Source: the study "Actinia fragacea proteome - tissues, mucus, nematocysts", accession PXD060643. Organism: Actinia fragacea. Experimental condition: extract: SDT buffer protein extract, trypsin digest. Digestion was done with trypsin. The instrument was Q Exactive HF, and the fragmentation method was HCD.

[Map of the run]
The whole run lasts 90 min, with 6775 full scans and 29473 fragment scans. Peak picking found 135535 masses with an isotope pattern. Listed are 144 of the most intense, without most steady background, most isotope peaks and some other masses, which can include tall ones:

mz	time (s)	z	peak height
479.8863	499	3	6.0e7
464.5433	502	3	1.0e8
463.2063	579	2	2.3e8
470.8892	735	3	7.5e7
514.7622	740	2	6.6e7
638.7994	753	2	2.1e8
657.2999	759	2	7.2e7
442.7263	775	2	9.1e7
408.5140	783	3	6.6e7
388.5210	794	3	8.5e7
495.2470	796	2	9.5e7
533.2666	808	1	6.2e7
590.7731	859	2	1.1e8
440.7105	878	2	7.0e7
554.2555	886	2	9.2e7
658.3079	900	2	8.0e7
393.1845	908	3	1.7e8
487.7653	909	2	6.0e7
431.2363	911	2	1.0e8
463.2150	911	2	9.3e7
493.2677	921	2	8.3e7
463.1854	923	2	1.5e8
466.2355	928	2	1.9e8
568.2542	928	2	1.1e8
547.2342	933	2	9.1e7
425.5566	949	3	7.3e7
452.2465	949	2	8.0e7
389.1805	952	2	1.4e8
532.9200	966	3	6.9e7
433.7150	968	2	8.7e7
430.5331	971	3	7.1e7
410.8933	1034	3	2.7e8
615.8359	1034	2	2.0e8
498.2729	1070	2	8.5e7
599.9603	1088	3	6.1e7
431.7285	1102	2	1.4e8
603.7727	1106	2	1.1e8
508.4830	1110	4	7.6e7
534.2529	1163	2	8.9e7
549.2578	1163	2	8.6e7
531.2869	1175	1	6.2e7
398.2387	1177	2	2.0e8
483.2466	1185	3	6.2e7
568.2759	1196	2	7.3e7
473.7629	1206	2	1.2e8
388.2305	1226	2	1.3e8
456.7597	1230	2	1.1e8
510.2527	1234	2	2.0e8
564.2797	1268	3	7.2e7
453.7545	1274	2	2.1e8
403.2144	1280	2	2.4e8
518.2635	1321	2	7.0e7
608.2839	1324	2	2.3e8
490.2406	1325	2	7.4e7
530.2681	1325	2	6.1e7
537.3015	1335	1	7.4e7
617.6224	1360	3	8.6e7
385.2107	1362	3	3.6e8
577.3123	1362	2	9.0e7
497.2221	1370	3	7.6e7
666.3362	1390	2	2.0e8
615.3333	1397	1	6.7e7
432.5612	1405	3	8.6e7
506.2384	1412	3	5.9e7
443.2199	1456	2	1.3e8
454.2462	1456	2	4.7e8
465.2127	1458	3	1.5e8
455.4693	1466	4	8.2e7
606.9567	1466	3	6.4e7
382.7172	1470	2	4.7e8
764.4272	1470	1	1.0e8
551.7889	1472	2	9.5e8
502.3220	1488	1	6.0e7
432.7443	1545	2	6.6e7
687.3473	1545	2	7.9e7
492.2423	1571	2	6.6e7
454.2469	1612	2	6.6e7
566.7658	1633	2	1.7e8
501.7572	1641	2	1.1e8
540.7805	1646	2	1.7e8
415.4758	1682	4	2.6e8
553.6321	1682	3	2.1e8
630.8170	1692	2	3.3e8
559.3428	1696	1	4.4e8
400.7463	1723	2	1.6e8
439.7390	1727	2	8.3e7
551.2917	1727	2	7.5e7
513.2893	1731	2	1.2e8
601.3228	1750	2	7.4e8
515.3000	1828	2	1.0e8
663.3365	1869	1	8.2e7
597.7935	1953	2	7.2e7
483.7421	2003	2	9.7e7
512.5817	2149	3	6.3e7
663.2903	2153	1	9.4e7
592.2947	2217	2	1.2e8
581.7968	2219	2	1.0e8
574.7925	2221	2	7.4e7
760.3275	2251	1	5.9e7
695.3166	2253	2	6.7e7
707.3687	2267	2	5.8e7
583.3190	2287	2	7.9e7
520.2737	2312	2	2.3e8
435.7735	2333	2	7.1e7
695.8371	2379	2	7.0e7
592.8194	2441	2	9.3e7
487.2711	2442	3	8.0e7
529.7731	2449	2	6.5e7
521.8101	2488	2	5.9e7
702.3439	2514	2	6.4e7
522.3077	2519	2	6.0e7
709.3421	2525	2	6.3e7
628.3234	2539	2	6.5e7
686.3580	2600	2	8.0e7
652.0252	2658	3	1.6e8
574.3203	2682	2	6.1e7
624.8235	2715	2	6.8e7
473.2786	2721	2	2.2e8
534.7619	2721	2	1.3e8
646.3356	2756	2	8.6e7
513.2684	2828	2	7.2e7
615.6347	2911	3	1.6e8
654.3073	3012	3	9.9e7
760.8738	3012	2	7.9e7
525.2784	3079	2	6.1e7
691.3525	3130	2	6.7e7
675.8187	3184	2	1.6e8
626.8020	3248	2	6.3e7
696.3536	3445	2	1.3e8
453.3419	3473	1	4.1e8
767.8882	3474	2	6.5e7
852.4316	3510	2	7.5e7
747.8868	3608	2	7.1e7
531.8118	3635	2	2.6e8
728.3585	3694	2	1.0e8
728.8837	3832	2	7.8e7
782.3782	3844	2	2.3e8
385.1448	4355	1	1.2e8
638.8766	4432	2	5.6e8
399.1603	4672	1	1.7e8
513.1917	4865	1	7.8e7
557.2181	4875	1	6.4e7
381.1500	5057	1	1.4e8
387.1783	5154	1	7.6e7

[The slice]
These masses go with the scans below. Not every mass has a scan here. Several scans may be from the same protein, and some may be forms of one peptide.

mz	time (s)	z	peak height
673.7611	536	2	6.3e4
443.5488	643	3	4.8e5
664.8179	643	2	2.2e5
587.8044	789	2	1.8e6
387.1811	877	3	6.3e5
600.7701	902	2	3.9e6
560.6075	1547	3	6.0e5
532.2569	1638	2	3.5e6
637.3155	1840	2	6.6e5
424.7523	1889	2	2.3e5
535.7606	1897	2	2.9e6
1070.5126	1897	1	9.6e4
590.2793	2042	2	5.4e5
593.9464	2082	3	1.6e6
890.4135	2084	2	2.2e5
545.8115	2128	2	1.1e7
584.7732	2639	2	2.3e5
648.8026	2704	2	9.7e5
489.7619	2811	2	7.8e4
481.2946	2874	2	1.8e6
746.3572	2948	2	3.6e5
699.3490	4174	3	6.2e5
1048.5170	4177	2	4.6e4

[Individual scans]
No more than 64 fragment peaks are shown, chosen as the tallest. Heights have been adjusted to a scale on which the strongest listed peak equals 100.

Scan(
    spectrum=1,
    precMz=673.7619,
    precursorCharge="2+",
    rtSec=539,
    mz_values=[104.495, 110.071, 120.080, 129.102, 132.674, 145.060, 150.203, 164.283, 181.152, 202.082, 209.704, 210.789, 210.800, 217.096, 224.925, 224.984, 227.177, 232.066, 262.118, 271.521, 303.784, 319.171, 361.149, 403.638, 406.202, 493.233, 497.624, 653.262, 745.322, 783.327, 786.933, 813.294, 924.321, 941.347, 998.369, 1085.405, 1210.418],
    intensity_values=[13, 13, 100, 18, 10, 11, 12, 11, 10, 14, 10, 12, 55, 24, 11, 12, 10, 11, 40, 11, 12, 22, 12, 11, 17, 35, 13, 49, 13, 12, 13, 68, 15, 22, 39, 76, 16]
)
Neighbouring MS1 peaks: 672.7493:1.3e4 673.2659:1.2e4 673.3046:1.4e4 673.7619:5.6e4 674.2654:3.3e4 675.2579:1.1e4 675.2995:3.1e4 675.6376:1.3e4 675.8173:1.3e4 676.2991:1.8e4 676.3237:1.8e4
Top candidate: FNSGQC[Carbamidomethyl]C[Carbamidomethyl]SSGSR [near certain, 99%]
Fragment assignments: 319.171 y3; 406.202 y4; 493.233 y5; 653.262 y6; 813.294 y7; 941.347 y8; 998.369 y9; 1085.405 y10; 262.118 b2; 924.321 y8-NH3; 145.060 int. SG; 202.082 int. NS; 120.080 imm(F)

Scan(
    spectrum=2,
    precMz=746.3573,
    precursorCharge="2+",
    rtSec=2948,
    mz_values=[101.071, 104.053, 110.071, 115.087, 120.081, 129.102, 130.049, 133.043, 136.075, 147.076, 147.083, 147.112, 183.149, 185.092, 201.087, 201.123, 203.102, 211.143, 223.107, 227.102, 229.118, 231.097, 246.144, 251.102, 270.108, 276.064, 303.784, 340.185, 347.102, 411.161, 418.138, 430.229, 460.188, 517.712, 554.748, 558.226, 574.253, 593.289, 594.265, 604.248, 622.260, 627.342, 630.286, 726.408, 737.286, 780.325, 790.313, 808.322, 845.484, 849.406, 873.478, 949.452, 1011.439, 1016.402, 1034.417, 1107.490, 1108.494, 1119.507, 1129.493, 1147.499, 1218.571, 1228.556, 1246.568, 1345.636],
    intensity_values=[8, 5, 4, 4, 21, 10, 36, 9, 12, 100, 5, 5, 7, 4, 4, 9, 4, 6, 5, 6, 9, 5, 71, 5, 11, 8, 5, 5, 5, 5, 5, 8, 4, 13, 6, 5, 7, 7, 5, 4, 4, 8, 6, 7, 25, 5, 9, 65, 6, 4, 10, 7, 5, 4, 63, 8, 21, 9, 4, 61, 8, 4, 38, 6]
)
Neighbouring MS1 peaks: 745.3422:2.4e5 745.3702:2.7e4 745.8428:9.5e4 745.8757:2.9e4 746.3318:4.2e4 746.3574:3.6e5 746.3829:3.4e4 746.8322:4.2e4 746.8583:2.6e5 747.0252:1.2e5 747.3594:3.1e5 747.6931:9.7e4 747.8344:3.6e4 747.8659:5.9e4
Top candidate: SYFSHDAPEIVVQ [near certain, 99%]
Fragment assignments: 147.076 y1; 246.144 y2; 251.102 b2; 622.260 b5; 737.286 b6; 808.322 b7; 1034.417 b9; 517.712 b9++; 1147.499 b10; 574.253 b10++; 1246.568 b11; 1345.636 b12; 130.049 y1-NH3; 229.118 y2-NH3; 604.248 b5-H2O; 790.313 b7-H2O; 1016.402 b9-H2O; 1129.493 b10-H2O; 1228.556 b11-H2O; 223.107 a2; 594.265 a5; 780.325 a7; 1119.507 a10; 1218.571 a11; 227.102 int. PE; 340.185 int. PEI; 411.161 int. SHDA; 101.071 imm(Q); 110.071 imm(H); 120.081 imm(F); 136.075 imm(Y)

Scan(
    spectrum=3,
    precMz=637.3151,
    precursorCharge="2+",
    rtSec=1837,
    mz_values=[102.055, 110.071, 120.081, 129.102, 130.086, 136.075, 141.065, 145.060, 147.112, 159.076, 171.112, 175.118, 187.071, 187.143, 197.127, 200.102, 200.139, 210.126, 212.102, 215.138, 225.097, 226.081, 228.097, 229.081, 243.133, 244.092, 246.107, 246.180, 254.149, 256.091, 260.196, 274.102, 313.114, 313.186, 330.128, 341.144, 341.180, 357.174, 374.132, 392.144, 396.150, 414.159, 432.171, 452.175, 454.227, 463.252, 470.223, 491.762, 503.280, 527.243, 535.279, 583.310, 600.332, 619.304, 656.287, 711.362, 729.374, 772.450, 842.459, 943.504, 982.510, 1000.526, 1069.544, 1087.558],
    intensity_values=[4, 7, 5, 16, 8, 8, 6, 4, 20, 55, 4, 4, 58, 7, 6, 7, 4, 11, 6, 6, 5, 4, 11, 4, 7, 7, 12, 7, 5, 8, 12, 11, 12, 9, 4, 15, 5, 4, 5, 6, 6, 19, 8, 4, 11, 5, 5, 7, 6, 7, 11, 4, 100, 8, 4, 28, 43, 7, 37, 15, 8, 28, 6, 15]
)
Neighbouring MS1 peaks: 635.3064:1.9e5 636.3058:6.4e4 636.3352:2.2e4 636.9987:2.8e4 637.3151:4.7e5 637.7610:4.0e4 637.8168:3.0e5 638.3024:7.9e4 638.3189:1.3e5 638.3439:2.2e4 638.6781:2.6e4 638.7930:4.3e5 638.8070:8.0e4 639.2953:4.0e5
Top candidate: DASGTIEPNELK [near certain, 99%]
Fragment assignments: 147.112 y1; 260.196 y2; 503.280 y4; 600.332 y5; 729.374 y6; 842.459 y7; 943.504 y8; 1000.526 y9; 1087.558 y10; 187.071 b2; 274.102 b3; 432.171 b5; 129.102 y1-H2O; 130.086 y1-NH3; 583.310 y5-NH3; 711.362 y6-H2O; 463.252 y8-H2O++; 982.510 y9-H2O; 491.762 y9-H2O++; 1069.544 y10-H2O; 535.279 y10-H2O++; 256.091 b3-H2O; 313.114 b4-H2O; 414.159 b5-H2O; 527.243 b6-H2O; 656.287 b7-H2O; 159.076 a2; 246.107 a3; 145.060 int. SG; 187.143 int. TI-CO; 197.127 int. TI-H2O; 212.102 int. PN; 215.138 int. TI; 226.081 int. NE-H2O; 243.133 int. IE; 244.092 int. NE; 341.144 int. EPN; 357.174 int. NEL; 454.227 int. IEPN; 102.055 imm(E)

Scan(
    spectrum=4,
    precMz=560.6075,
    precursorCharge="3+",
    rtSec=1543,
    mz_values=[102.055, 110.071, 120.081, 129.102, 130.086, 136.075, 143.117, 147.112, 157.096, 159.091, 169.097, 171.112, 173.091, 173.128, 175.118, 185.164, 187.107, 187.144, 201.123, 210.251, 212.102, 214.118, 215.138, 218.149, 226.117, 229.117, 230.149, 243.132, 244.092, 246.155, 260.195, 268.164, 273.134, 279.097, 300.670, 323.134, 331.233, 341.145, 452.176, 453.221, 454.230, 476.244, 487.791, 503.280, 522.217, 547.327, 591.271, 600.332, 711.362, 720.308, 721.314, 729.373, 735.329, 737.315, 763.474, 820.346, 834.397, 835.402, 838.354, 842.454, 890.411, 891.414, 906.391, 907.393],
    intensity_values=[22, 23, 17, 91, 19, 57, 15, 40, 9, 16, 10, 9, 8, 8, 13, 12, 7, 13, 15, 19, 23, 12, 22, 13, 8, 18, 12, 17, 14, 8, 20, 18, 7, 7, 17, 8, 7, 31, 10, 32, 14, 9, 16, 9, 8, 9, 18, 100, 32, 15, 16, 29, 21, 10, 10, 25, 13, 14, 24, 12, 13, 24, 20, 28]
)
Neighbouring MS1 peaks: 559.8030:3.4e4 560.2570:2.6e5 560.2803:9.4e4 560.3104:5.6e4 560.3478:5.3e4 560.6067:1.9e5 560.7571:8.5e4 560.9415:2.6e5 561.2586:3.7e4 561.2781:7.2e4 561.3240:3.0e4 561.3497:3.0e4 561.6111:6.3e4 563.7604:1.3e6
Against scan 3, the neutral mass is about 406.19 Da heavier. The peaks in common include scan 3's y1, y2, y4, y5, y6 and y7. Moved by the same mass: scan 3's b5 to 838.354 (b8 here).
Top candidate: YDKDASGTIEPNELK [near certain, 99%]
Fragment assignments: 147.112 y1; 260.195 y2; 503.280 y4; 600.332 y5; 300.670 y5++; 729.373 y6; 842.454 y7; 279.097 b2; 522.217 b4; 838.354 b8; 129.102 y1-H2O; 130.086 y1-NH3; 711.362 y6-H2O; 820.346 b8-H2O; 323.134 int. EPN-H2O; 341.145 int. EPN; 454.230 int. IEPN; 102.055 imm(E); 136.075 imm(Y)

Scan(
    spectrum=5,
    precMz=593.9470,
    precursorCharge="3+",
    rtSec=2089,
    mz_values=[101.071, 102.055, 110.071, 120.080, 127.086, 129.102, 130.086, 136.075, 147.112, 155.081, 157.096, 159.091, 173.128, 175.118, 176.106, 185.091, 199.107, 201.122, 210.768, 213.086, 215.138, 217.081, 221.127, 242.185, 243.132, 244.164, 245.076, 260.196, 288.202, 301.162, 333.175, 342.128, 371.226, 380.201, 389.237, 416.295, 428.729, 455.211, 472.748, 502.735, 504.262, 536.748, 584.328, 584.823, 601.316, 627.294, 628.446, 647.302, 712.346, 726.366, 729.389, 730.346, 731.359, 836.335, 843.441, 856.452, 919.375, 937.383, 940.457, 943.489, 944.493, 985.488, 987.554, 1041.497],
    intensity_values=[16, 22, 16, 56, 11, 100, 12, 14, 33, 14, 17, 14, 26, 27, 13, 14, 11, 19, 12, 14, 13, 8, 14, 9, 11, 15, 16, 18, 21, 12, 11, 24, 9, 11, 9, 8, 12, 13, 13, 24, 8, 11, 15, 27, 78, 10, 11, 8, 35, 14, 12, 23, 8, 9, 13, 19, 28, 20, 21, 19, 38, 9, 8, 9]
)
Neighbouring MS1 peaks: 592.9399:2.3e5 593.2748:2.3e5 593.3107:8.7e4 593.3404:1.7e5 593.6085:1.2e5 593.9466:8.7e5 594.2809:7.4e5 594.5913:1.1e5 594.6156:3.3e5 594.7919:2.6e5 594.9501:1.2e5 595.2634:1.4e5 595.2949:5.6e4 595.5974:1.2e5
Top candidate: KFDEDGSGTIEPDELK [very likely, 90%]
Fragment assignments: 147.112 y1; 260.196 y2; 389.237 y3; 504.262 y4; 601.316 y5; 301.162 y5++; 843.441 y7; 944.493 y8; 472.748 y8++; 836.335 b8; 937.383 b9; 129.102 y1-H2O; 130.086 y1-NH3; 242.185 y2-H2O; 371.226 y3-H2O; 712.346 y6-H2O; 919.375 b9-H2O; 342.128 int. EPD; 455.211 int. IEPD; 102.055 imm(E); 120.080 imm(F)

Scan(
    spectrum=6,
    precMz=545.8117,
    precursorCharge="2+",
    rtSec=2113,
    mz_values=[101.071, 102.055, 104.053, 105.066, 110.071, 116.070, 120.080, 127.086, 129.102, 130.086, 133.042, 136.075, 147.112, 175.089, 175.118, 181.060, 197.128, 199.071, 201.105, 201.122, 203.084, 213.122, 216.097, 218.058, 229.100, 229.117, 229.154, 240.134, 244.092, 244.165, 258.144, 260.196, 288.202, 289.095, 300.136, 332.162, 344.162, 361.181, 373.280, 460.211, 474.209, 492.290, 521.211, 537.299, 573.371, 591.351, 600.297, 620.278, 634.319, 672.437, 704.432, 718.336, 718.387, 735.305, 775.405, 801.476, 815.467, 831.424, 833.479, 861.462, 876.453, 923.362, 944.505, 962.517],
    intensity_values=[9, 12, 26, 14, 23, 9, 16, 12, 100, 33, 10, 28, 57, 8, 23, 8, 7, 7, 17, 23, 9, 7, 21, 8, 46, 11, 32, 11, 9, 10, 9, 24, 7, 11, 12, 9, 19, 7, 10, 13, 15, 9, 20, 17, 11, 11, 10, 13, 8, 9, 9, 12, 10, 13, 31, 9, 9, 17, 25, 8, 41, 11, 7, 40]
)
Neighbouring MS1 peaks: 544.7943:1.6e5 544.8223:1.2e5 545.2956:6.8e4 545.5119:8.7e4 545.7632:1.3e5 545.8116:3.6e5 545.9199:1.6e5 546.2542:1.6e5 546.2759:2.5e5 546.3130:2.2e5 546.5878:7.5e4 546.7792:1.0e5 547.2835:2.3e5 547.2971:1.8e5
Top candidate: KEELSMLLK [near certain, 99%]
Fragment assignments: 147.112 y1; 260.196 y2; 373.280 y3; 591.351 y5; 704.432 y6; 833.479 y7; 962.517 y8; 258.144 b2; 718.336 b6; 831.424 b7; 944.505 b8; 129.102 y1-H2O; 130.086 y1-NH3; 815.467 y7-H2O; 240.134 b2-H2O; 537.299 parent-NH3++; 332.162 int. LSM; 102.055 imm(E); 104.053 imm(M)

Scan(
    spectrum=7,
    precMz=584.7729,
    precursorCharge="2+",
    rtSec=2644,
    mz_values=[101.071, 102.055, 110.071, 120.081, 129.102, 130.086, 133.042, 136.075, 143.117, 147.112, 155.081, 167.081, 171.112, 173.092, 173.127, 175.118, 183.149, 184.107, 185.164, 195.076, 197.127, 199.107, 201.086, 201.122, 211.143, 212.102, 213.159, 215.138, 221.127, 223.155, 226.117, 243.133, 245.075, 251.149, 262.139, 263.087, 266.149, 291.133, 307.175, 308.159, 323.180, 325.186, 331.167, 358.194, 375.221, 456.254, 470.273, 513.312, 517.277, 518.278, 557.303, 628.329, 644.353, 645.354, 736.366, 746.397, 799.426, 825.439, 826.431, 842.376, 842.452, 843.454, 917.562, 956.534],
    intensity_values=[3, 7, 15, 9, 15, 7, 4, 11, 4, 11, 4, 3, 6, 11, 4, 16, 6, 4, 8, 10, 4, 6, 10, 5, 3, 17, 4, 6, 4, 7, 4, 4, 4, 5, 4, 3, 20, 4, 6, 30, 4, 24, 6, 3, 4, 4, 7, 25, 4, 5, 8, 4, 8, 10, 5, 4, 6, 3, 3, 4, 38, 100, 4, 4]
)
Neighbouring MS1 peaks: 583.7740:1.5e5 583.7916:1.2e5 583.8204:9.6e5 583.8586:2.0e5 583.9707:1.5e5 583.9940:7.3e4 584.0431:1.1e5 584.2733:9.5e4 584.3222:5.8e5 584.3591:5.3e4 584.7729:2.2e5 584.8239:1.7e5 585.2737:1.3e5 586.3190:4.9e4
Top candidate: AETMMMVIDK [likely, 75%]
Fragment assignments: 147.112 y1; 262.139 y2; 375.221 y3; 736.366 y6; 201.086 b2; 129.102 y1-H2O; 130.086 y1-NH3; 358.194 y3-NH3; 173.092 a2; 102.055 imm(E)

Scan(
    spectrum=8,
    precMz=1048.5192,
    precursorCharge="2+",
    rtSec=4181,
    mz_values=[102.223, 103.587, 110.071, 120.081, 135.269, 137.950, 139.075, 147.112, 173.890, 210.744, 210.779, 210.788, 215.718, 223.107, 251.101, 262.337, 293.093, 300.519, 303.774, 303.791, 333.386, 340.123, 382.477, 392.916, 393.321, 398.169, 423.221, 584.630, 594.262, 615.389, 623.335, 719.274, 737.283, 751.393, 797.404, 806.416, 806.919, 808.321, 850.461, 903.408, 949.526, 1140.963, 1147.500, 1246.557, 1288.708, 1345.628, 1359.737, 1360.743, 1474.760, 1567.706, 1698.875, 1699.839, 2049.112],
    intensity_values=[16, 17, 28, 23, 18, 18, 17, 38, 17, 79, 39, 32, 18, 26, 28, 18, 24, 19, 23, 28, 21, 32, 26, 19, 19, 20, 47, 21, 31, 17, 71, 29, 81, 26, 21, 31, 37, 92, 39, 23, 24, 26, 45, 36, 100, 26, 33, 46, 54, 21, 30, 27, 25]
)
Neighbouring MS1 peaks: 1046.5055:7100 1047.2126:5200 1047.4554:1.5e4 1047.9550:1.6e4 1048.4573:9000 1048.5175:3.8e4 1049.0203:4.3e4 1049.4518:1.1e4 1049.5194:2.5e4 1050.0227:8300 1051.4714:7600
Compared with scan 2, the neutral mass is about 604.32 Da heavier. The peaks in common include that scan's b2, b6, b7, b10, b11 and b12. Moved by the same mass: that scan's y1 to 751.393 (y6 here), y2 to 850.461 (y7 here).
Top candidate: SYFSHDAPEIVVQSLFEK [near certain, 99%]
Fragment assignments: 147.112 y1; 423.221 y3; 623.335 y5; 751.393 y6; 850.461 y7; 949.526 y8; 1288.708 y11; 1359.737 y12; 1474.760 y13; 806.416 y14++; 251.101 b2; 398.169 b3; 737.283 b6; 808.321 b7; 1147.500 b10; 1246.557 b11; 1345.628 b12; 797.404 y14-H2O++; 719.274 b6-H2O; 223.107 a2; 340.123 int. SHD; 110.071 imm(H); 120.081 imm(F); 806.919 y14++ M+1; 1360.743 y12 M+1

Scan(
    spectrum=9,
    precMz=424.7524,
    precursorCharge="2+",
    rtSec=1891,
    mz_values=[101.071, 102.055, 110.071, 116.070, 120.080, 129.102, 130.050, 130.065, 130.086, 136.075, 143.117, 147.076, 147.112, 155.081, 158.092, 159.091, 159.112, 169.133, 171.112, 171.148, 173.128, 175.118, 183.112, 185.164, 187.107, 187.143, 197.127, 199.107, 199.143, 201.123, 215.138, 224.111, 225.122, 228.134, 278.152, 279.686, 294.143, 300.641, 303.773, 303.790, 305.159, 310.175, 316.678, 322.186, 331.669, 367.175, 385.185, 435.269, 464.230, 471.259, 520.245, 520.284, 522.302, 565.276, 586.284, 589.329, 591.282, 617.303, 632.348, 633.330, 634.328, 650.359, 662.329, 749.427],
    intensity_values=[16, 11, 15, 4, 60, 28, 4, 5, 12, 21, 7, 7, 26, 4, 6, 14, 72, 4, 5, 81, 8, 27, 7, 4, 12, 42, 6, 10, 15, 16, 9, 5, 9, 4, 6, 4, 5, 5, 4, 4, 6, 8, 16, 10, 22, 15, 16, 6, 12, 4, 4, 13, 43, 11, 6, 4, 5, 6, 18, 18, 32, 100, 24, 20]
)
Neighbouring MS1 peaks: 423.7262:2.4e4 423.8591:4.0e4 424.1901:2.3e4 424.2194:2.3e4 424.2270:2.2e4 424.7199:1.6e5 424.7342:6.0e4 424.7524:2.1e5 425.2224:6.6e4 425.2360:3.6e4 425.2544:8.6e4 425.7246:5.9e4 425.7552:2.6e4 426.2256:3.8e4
Top candidate: VVQSLFR [near certain, 99%]
Fragment assignments: 175.118 y1; 322.186 y2; 435.269 y3; 522.302 y4; 650.359 y5; 749.427 y6; 199.143 b2; 158.092 y1-NH3; 305.159 y2-NH3; 632.348 y5-H2O; 633.330 y5-NH3; 316.678 y5-H2O++; 310.175 b3-NH3; 171.148 a2; 173.128 int. SL-CO; 183.112 int. SL-H2O; 201.123 int. SL; 228.134 int. VQ; 101.071 imm(Q); 120.080 imm(F)

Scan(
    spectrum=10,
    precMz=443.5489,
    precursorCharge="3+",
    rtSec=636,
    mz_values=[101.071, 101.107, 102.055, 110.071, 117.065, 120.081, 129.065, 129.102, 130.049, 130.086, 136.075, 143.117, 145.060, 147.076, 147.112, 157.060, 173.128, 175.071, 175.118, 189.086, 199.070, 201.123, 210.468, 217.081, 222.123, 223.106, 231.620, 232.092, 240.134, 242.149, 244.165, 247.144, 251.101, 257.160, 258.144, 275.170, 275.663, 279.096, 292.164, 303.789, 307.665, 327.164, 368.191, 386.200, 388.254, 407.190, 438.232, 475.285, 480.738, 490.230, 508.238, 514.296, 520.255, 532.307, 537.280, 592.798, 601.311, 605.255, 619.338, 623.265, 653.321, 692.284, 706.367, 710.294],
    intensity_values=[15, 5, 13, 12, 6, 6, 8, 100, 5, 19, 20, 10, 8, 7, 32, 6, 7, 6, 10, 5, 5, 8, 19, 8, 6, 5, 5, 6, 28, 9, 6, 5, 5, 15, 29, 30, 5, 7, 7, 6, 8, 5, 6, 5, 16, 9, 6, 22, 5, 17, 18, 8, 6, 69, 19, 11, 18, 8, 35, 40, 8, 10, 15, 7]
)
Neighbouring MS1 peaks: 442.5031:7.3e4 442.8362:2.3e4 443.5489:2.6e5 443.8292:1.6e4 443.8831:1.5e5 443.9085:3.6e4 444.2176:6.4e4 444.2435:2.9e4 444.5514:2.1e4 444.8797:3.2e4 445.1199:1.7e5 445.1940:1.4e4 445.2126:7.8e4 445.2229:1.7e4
Top candidate: KYDTDSSGSLQK [near certain, 99%]
Fragment assignments: 147.112 y1; 275.170 y2; 388.254 y3; 475.285 y4; 532.307 y5; 619.338 y6; 706.367 y7; 292.164 b2; 407.190 b3; 508.238 b4; 623.265 b5; 710.294 b6; 129.102 y1-H2O; 130.086 y1-NH3; 257.160 y2-H2O; 258.144 y2-NH3; 514.296 y5-H2O; 490.230 b4-H2O; 605.255 b5-H2O; 692.284 b6-H2O; 101.107 a1; 117.065 int. SG-CO; 145.060 int. SG; 147.076 int. SS-CO; 157.060 int. SS-H2O; 173.128 int. SL-CO; 175.071 int. SS; 189.086 int. DT-CO; 199.070 int. DT-H2O; 201.123 int. SL; 217.081 int. DT; 232.092 int. SSG; 242.149 int. LQ; 251.101 int. YD-CO; 279.096 int. YD; 386.200 int. GSLQ; 101.071 imm(Q); 136.075 imm(Y)

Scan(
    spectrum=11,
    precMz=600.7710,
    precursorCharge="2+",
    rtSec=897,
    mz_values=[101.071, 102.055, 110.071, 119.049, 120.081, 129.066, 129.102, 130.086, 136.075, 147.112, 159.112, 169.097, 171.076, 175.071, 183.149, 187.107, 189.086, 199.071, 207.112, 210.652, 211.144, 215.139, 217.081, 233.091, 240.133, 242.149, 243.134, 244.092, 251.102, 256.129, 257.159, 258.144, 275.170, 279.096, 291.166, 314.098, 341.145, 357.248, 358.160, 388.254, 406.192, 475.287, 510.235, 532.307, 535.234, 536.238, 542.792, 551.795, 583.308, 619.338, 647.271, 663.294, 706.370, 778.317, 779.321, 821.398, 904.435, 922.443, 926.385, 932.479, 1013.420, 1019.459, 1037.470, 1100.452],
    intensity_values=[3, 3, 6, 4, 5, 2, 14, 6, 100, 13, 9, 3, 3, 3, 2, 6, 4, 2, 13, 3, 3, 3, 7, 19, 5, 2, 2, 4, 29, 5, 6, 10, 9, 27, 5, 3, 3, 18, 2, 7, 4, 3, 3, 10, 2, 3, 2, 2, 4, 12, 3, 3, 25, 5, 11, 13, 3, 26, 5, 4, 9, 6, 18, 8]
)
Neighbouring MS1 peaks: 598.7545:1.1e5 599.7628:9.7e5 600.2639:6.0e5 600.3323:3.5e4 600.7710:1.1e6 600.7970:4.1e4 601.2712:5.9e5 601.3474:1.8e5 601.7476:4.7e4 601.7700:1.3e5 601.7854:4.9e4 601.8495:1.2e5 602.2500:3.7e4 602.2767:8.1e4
Against scan 10, the neutral mass is about 128.10 Da lighter. The peaks in common include that scan's y1, y2, y3, y4, y5, y6 and y7. Moved by the same mass: scan 10's b3 to 279.096 (b2 here).
Top candidate: YDTDSSGSLQK [near certain, 99%]
Fragment assignments: 147.112 y1; 275.170 y2; 388.254 y3; 475.287 y4; 532.307 y5; 619.338 y6; 706.370 y7; 821.398 y8; 922.443 y9; 1037.470 y10; 279.096 b2; 129.102 y1-H2O; 130.086 y1-NH3; 257.159 y2-H2O; 258.144 y2-NH3; 904.435 y9-H2O; 1019.459 y10-H2O; 510.235 y10-H2O++; 251.102 a2; 175.071 int. SS; 189.086 int. DT-CO; 199.071 int. DT-H2O; 217.081 int. DT; 242.149 int. LQ; 101.071 imm(Q); 136.075 imm(Y)

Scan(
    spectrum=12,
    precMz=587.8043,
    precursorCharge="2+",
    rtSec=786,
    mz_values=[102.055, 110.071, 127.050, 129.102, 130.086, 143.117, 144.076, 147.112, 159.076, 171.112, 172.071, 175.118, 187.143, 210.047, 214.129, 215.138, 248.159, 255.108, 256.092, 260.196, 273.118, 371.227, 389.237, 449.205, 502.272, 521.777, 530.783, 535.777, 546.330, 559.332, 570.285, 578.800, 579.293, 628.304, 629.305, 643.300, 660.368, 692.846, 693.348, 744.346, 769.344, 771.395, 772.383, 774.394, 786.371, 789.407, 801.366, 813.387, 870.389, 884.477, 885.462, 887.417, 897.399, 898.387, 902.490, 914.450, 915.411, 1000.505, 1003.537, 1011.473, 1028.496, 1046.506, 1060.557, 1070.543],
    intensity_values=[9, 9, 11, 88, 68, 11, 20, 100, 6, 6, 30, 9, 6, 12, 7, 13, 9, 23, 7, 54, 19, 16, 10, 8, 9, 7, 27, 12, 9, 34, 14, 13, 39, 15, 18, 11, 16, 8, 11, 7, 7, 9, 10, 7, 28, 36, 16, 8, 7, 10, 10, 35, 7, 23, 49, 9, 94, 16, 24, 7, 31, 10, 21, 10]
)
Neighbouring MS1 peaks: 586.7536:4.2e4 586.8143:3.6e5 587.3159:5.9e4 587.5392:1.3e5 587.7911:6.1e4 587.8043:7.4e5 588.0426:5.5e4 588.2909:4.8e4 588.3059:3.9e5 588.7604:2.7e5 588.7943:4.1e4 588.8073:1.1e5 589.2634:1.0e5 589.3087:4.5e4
Top candidate: no confident match

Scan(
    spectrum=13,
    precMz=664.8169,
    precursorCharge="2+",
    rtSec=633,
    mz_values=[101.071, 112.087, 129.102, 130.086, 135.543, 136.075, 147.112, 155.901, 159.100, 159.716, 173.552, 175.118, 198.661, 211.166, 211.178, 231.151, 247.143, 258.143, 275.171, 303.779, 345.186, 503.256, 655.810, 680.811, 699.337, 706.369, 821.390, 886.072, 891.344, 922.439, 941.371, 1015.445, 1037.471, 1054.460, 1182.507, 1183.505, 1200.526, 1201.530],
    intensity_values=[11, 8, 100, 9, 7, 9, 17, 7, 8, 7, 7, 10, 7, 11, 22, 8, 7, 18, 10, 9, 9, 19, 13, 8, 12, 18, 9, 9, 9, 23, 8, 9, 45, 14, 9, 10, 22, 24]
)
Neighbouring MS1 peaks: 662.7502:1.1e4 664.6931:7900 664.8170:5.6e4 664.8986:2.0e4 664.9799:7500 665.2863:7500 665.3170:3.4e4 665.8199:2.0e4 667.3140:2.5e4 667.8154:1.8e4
The same neutral mass as scan 10, in a different charge state and at about the same time. The peaks in common include that scan's y1, y2 and y7.
Top candidate: KYDTDSSGSLQK [near certain, 99%]
Fragment assignments: 147.112 y1; 275.171 y2; 706.369 y7; 821.390 y8; 922.439 y9; 1037.471 y10; 1200.526 y11; 941.371 b9; 1054.460 b10; 1182.507 b11; 129.102 y1-H2O; 130.086 y1-NH3; 258.143 y2-NH3; 1183.505 y11-NH3; 655.810 parent-H2O++; 101.071 imm(Q); 136.075 imm(Y); 1201.530 y11 M+1

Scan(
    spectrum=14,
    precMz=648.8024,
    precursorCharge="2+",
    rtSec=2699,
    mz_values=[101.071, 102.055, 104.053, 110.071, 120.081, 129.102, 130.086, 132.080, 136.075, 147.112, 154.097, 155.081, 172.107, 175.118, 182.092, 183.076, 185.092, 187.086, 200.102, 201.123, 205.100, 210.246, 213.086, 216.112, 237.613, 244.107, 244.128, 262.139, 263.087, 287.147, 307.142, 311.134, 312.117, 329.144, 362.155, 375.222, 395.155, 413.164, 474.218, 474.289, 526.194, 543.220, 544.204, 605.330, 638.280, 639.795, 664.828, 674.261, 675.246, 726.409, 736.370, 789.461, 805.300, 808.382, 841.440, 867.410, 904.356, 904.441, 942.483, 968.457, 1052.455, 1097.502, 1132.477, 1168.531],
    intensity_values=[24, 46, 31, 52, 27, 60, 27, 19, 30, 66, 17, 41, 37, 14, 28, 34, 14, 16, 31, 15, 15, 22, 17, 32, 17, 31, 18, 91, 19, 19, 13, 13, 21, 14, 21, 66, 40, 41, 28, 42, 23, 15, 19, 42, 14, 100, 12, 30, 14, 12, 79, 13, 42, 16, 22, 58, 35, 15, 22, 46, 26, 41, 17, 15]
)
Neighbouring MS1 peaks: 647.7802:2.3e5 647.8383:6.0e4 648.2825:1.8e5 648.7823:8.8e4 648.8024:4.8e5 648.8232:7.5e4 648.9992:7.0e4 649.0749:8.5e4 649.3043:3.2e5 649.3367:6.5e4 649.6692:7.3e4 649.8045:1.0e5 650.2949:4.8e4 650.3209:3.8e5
Top candidate: QAETMMMVIDK [near certain, 99%]
Fragment assignments: 147.112 y1; 262.139 y2; 375.222 y3; 474.289 y4; 605.330 y5; 736.370 y6; 867.410 y7; 968.457 y8; 1097.502 y9; 1168.531 y10; 200.102 b2; 329.144 b3; 129.102 y1-H2O; 130.086 y1-NH3; 244.128 y2-H2O; 182.092 b2-H2O; 183.076 b2-NH3; 311.134 b3-H2O; 312.117 b3-NH3; 413.164 b4-NH3; 543.220 b5-H2O; 544.204 b5-NH3; 674.261 b6-H2O; 675.246 b6-NH3; 805.300 b7-H2O; 1132.477 b10-H2O; 101.071 a1; 172.107 a2; 639.795 parent-H2O++; 263.087 int. MM; 362.155 int. MMV; 102.055 imm(E); 104.053 imm(M)

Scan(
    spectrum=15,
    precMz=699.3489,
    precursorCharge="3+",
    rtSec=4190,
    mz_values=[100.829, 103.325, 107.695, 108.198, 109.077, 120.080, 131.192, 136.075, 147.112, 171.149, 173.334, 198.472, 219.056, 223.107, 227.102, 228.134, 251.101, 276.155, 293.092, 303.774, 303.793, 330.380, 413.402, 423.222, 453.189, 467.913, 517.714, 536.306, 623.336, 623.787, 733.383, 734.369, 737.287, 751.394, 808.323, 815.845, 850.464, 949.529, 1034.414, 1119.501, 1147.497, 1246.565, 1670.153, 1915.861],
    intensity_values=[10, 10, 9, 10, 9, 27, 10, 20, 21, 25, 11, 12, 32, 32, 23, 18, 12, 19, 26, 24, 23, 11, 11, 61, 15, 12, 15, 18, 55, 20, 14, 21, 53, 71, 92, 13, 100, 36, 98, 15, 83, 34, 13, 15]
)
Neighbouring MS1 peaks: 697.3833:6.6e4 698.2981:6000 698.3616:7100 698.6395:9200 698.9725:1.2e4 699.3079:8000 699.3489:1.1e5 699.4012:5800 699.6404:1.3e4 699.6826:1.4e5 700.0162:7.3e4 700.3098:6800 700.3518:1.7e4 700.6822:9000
Same neutral mass as scan 8, in a different charge state and at about the same time. Shared peaks include scan 8's b10, b11, y1, y3, y5, y6, y7 and y8.
Top candidate: SYFSHDAPEIVVQSLFEK [near certain, 99%]
Fragment assignments: 147.112 y1; 276.155 y2; 423.222 y3; 536.306 y4; 623.336 y5; 751.394 y6; 850.464 y7; 949.529 y8; 251.101 b2; 737.287 b6; 808.323 b7; 453.189 b8++; 1034.414 b9; 517.714 b9++; 1147.497 b10; 1246.565 b11; 623.787 b11++; 733.383 y6-H2O; 734.369 y6-NH3; 223.107 a2; 1119.501 a10; 227.102 int. PE; 228.134 int. VQ; 120.080 imm(F); 136.075 imm(Y)

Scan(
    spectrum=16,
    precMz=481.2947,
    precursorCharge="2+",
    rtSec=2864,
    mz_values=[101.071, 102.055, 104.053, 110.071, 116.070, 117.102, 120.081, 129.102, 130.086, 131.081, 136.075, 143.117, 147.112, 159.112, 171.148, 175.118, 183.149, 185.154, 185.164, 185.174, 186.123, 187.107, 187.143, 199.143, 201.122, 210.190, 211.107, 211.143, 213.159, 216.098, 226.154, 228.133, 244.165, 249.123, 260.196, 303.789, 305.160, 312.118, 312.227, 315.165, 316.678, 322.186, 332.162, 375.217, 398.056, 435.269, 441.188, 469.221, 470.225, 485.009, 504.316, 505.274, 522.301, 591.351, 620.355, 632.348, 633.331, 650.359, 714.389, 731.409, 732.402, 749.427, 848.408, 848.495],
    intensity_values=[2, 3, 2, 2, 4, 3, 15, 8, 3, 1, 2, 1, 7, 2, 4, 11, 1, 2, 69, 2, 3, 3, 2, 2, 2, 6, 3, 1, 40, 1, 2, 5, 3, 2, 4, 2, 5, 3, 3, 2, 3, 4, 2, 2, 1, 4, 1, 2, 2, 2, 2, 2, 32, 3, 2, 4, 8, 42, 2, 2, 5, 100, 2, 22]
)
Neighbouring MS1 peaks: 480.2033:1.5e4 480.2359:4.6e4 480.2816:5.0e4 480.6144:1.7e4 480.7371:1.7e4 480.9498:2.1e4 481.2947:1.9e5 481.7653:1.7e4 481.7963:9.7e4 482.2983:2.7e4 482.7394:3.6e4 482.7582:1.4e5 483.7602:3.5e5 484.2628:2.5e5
Relative to scan 9, the neutral mass is about 113.08 Da heavier. The peaks in common include that scan's y1, y2, y3, y4, y5 and y6. Shifted by that mass: scan 9's b2 to 312.227 (b3 here).
Top candidate: IVVQSLFR [near certain, 99%]
Fragment assignments: 175.118 y1; 322.186 y2; 435.269 y3; 522.301 y4; 650.359 y5; 749.427 y6; 375.217 y6++; 848.495 y7; 213.159 b2; 312.227 b3; 305.160 y2-NH3; 505.274 y4-NH3; 632.348 y5-H2O; 633.331 y5-NH3; 316.678 y5-H2O++; 732.402 y6-NH3; 185.164 a2; 171.148 int. VV-CO; 199.143 int. VV; 201.122 int. SL; 216.098 int. QS; 228.133 int. VQ; 315.165 int. VQS; 101.071 imm(Q); 120.081 imm(F)

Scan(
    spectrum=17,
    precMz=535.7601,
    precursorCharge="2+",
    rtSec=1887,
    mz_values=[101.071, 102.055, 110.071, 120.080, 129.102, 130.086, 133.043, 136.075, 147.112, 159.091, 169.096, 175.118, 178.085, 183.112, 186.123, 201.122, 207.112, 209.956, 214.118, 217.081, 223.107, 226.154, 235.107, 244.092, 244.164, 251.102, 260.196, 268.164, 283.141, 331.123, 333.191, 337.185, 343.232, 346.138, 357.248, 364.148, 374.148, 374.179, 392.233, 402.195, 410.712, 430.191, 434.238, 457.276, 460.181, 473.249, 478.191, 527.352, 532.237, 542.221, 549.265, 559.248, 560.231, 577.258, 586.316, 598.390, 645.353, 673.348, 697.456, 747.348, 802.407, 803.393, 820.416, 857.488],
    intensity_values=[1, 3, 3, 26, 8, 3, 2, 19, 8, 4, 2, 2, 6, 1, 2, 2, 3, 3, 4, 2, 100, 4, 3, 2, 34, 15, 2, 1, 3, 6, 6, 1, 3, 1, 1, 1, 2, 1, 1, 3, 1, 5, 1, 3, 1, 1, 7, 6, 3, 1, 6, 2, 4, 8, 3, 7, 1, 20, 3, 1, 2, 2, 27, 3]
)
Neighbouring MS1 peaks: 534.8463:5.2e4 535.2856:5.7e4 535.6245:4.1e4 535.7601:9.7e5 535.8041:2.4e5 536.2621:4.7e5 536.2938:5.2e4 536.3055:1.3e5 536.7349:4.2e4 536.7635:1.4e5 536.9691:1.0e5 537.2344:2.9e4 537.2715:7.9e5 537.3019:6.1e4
Top candidate: SYFSENVPK [near certain, 99%]
Fragment assignments: 147.112 y1; 244.164 y2; 343.232 y3; 457.276 y4; 586.316 y5; 673.348 y6; 820.416 y7; 410.712 y7++; 251.102 b2; 129.102 y1-H2O; 130.086 y1-NH3; 226.154 y2-H2O; 802.407 y7-H2O; 803.393 y7-NH3; 402.195 y7-NH3++; 223.107 a2; 186.123 int. NV-CO; 207.112 int. FS-CO; 214.118 int. NV; 217.081 int. SE; 235.107 int. FS; 244.092 int. EN; 331.123 int. SEN; 346.138 int. FSE-H2O; 364.148 int. FSE; 430.191 int. SENV; 478.191 int. FSEN; 102.055 imm(E); 120.080 imm(F); 136.075 imm(Y)

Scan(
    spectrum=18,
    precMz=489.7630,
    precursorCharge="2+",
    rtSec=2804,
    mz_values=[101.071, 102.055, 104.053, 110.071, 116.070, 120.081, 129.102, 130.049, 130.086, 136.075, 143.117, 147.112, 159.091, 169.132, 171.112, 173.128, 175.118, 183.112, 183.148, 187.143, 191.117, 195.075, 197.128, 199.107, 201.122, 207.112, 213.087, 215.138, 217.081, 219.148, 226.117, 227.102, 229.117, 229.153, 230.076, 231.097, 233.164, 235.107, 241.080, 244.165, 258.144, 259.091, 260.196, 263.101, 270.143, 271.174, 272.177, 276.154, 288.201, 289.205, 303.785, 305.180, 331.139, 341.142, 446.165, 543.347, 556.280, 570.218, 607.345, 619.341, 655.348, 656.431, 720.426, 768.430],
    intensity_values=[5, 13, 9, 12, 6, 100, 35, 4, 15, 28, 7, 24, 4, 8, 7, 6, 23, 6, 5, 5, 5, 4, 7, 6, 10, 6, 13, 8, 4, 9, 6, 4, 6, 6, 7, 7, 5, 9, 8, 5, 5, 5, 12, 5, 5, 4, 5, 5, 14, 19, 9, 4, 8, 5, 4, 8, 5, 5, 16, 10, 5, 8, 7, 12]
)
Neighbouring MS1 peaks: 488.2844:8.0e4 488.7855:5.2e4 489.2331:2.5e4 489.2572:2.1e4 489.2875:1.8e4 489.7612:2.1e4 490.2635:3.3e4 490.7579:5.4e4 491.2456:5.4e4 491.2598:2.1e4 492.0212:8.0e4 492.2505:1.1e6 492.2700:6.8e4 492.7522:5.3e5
Top candidate: EELSM[Oxidation]LLK [near certain, 98%]
Fragment assignments: 147.112 y1; 260.196 y2; 607.345 y5; 720.426 y6; 259.091 b2; 129.102 y1-H2O; 130.086 y1-NH3; 543.347 y5-CH4SO; 656.431 y6-CH4SO; 241.080 b2-H2O; 102.055 a1; 231.097 a2; 104.053 imm(M)

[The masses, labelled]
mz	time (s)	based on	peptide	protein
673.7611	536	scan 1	FNSGQC[Carbamidomethyl]C[Carbamidomethyl]SSGSR	Retinal dehydrogenase 1-like (A0A6P8J5M4)
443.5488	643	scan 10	KYDTDSSGSLQK	Calcium-binding protein LPS1-alpha-like (A0A6P8IDD9)
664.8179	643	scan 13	KYDTDSSGSLQK	Calcium-binding protein LPS1-alpha-like (A0A6P8IDD9)
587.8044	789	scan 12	unknown	-
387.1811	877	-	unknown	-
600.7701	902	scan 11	YDTDSSGSLQK	Calcium-binding protein LPS1-alpha-like (A0A6P8IDD9)
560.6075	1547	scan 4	YDKDASGTIEPNELK	Calcium-binding protein LPS1-alpha-like (A0A6P8IDD9)
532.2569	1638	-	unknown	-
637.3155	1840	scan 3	DASGTIEPNELK	Calcium-binding protein LPS1-alpha-like (A0A6P8IDD9)
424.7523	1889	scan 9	VVQSLFR	a variant or close relative of Calcium-binding protein LPS1-alpha-like (A0A6P8IDD9)
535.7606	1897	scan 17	SYFSENVPK	a variant or close relative of Calcium-binding protein LPS1-alpha-like (A0A6P8IDD9)
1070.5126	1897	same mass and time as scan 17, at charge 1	SYFSENVPK	a variant or close relative of Calcium-binding protein LPS1-alpha-like (A0A6P8IDD9)
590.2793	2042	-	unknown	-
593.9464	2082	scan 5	KFDEDGSGTIEPDELK	Calcium-binding protein LPS1-alpha-like (A0A6P8IDD9)
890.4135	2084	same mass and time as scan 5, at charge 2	KFDEDGSGTIEPDELK	Calcium-binding protein LPS1-alpha-like (A0A6P8IDD9)
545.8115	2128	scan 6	KEELSMLLK	Calcium-binding protein LPS1-alpha-like (A0A6P8IDD9)
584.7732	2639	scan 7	AETMMMVIDK (uncertain)	Calcium-binding protein LPS1-alpha-like (A0A6P8IDD9), if the peptide is right
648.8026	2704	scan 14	QAETMMMVIDK	Calcium-binding protein LPS1-alpha-like (A0A6P8IDD9)
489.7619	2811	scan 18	EELSM[Oxidation]LLK	Calcium-binding protein LPS1-alpha-like (A0A6P8IDD9)
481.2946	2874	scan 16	IVVQSLFR	a variant or close relative of Calcium-binding protein LPS1-alpha-like (A0A6P8IDD9)
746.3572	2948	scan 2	SYFSHDAPEIVVQ	Calcium-binding protein LPS1-alpha-like (A0A6P8IDD9)
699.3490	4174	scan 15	SYFSHDAPEIVVQSLFEK	Calcium-binding protein LPS1-alpha-like (A0A6P8IDD9)
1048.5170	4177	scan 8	SYFSHDAPEIVVQSLFEK	Calcium-binding protein LPS1-alpha-like (A0A6P8IDD9)

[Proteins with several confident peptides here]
- Scans 2, 3, 4, 5, 6, 8, 9, 10, 11, 13, 14, 15, 16, 17 and 18: 13 peptides of Calcium-binding protein LPS1-alpha-like (LOC116299632, A0A6P8IDD9, Actinia tenebrosa) or of its close relatives. Scan 7 may belong here too.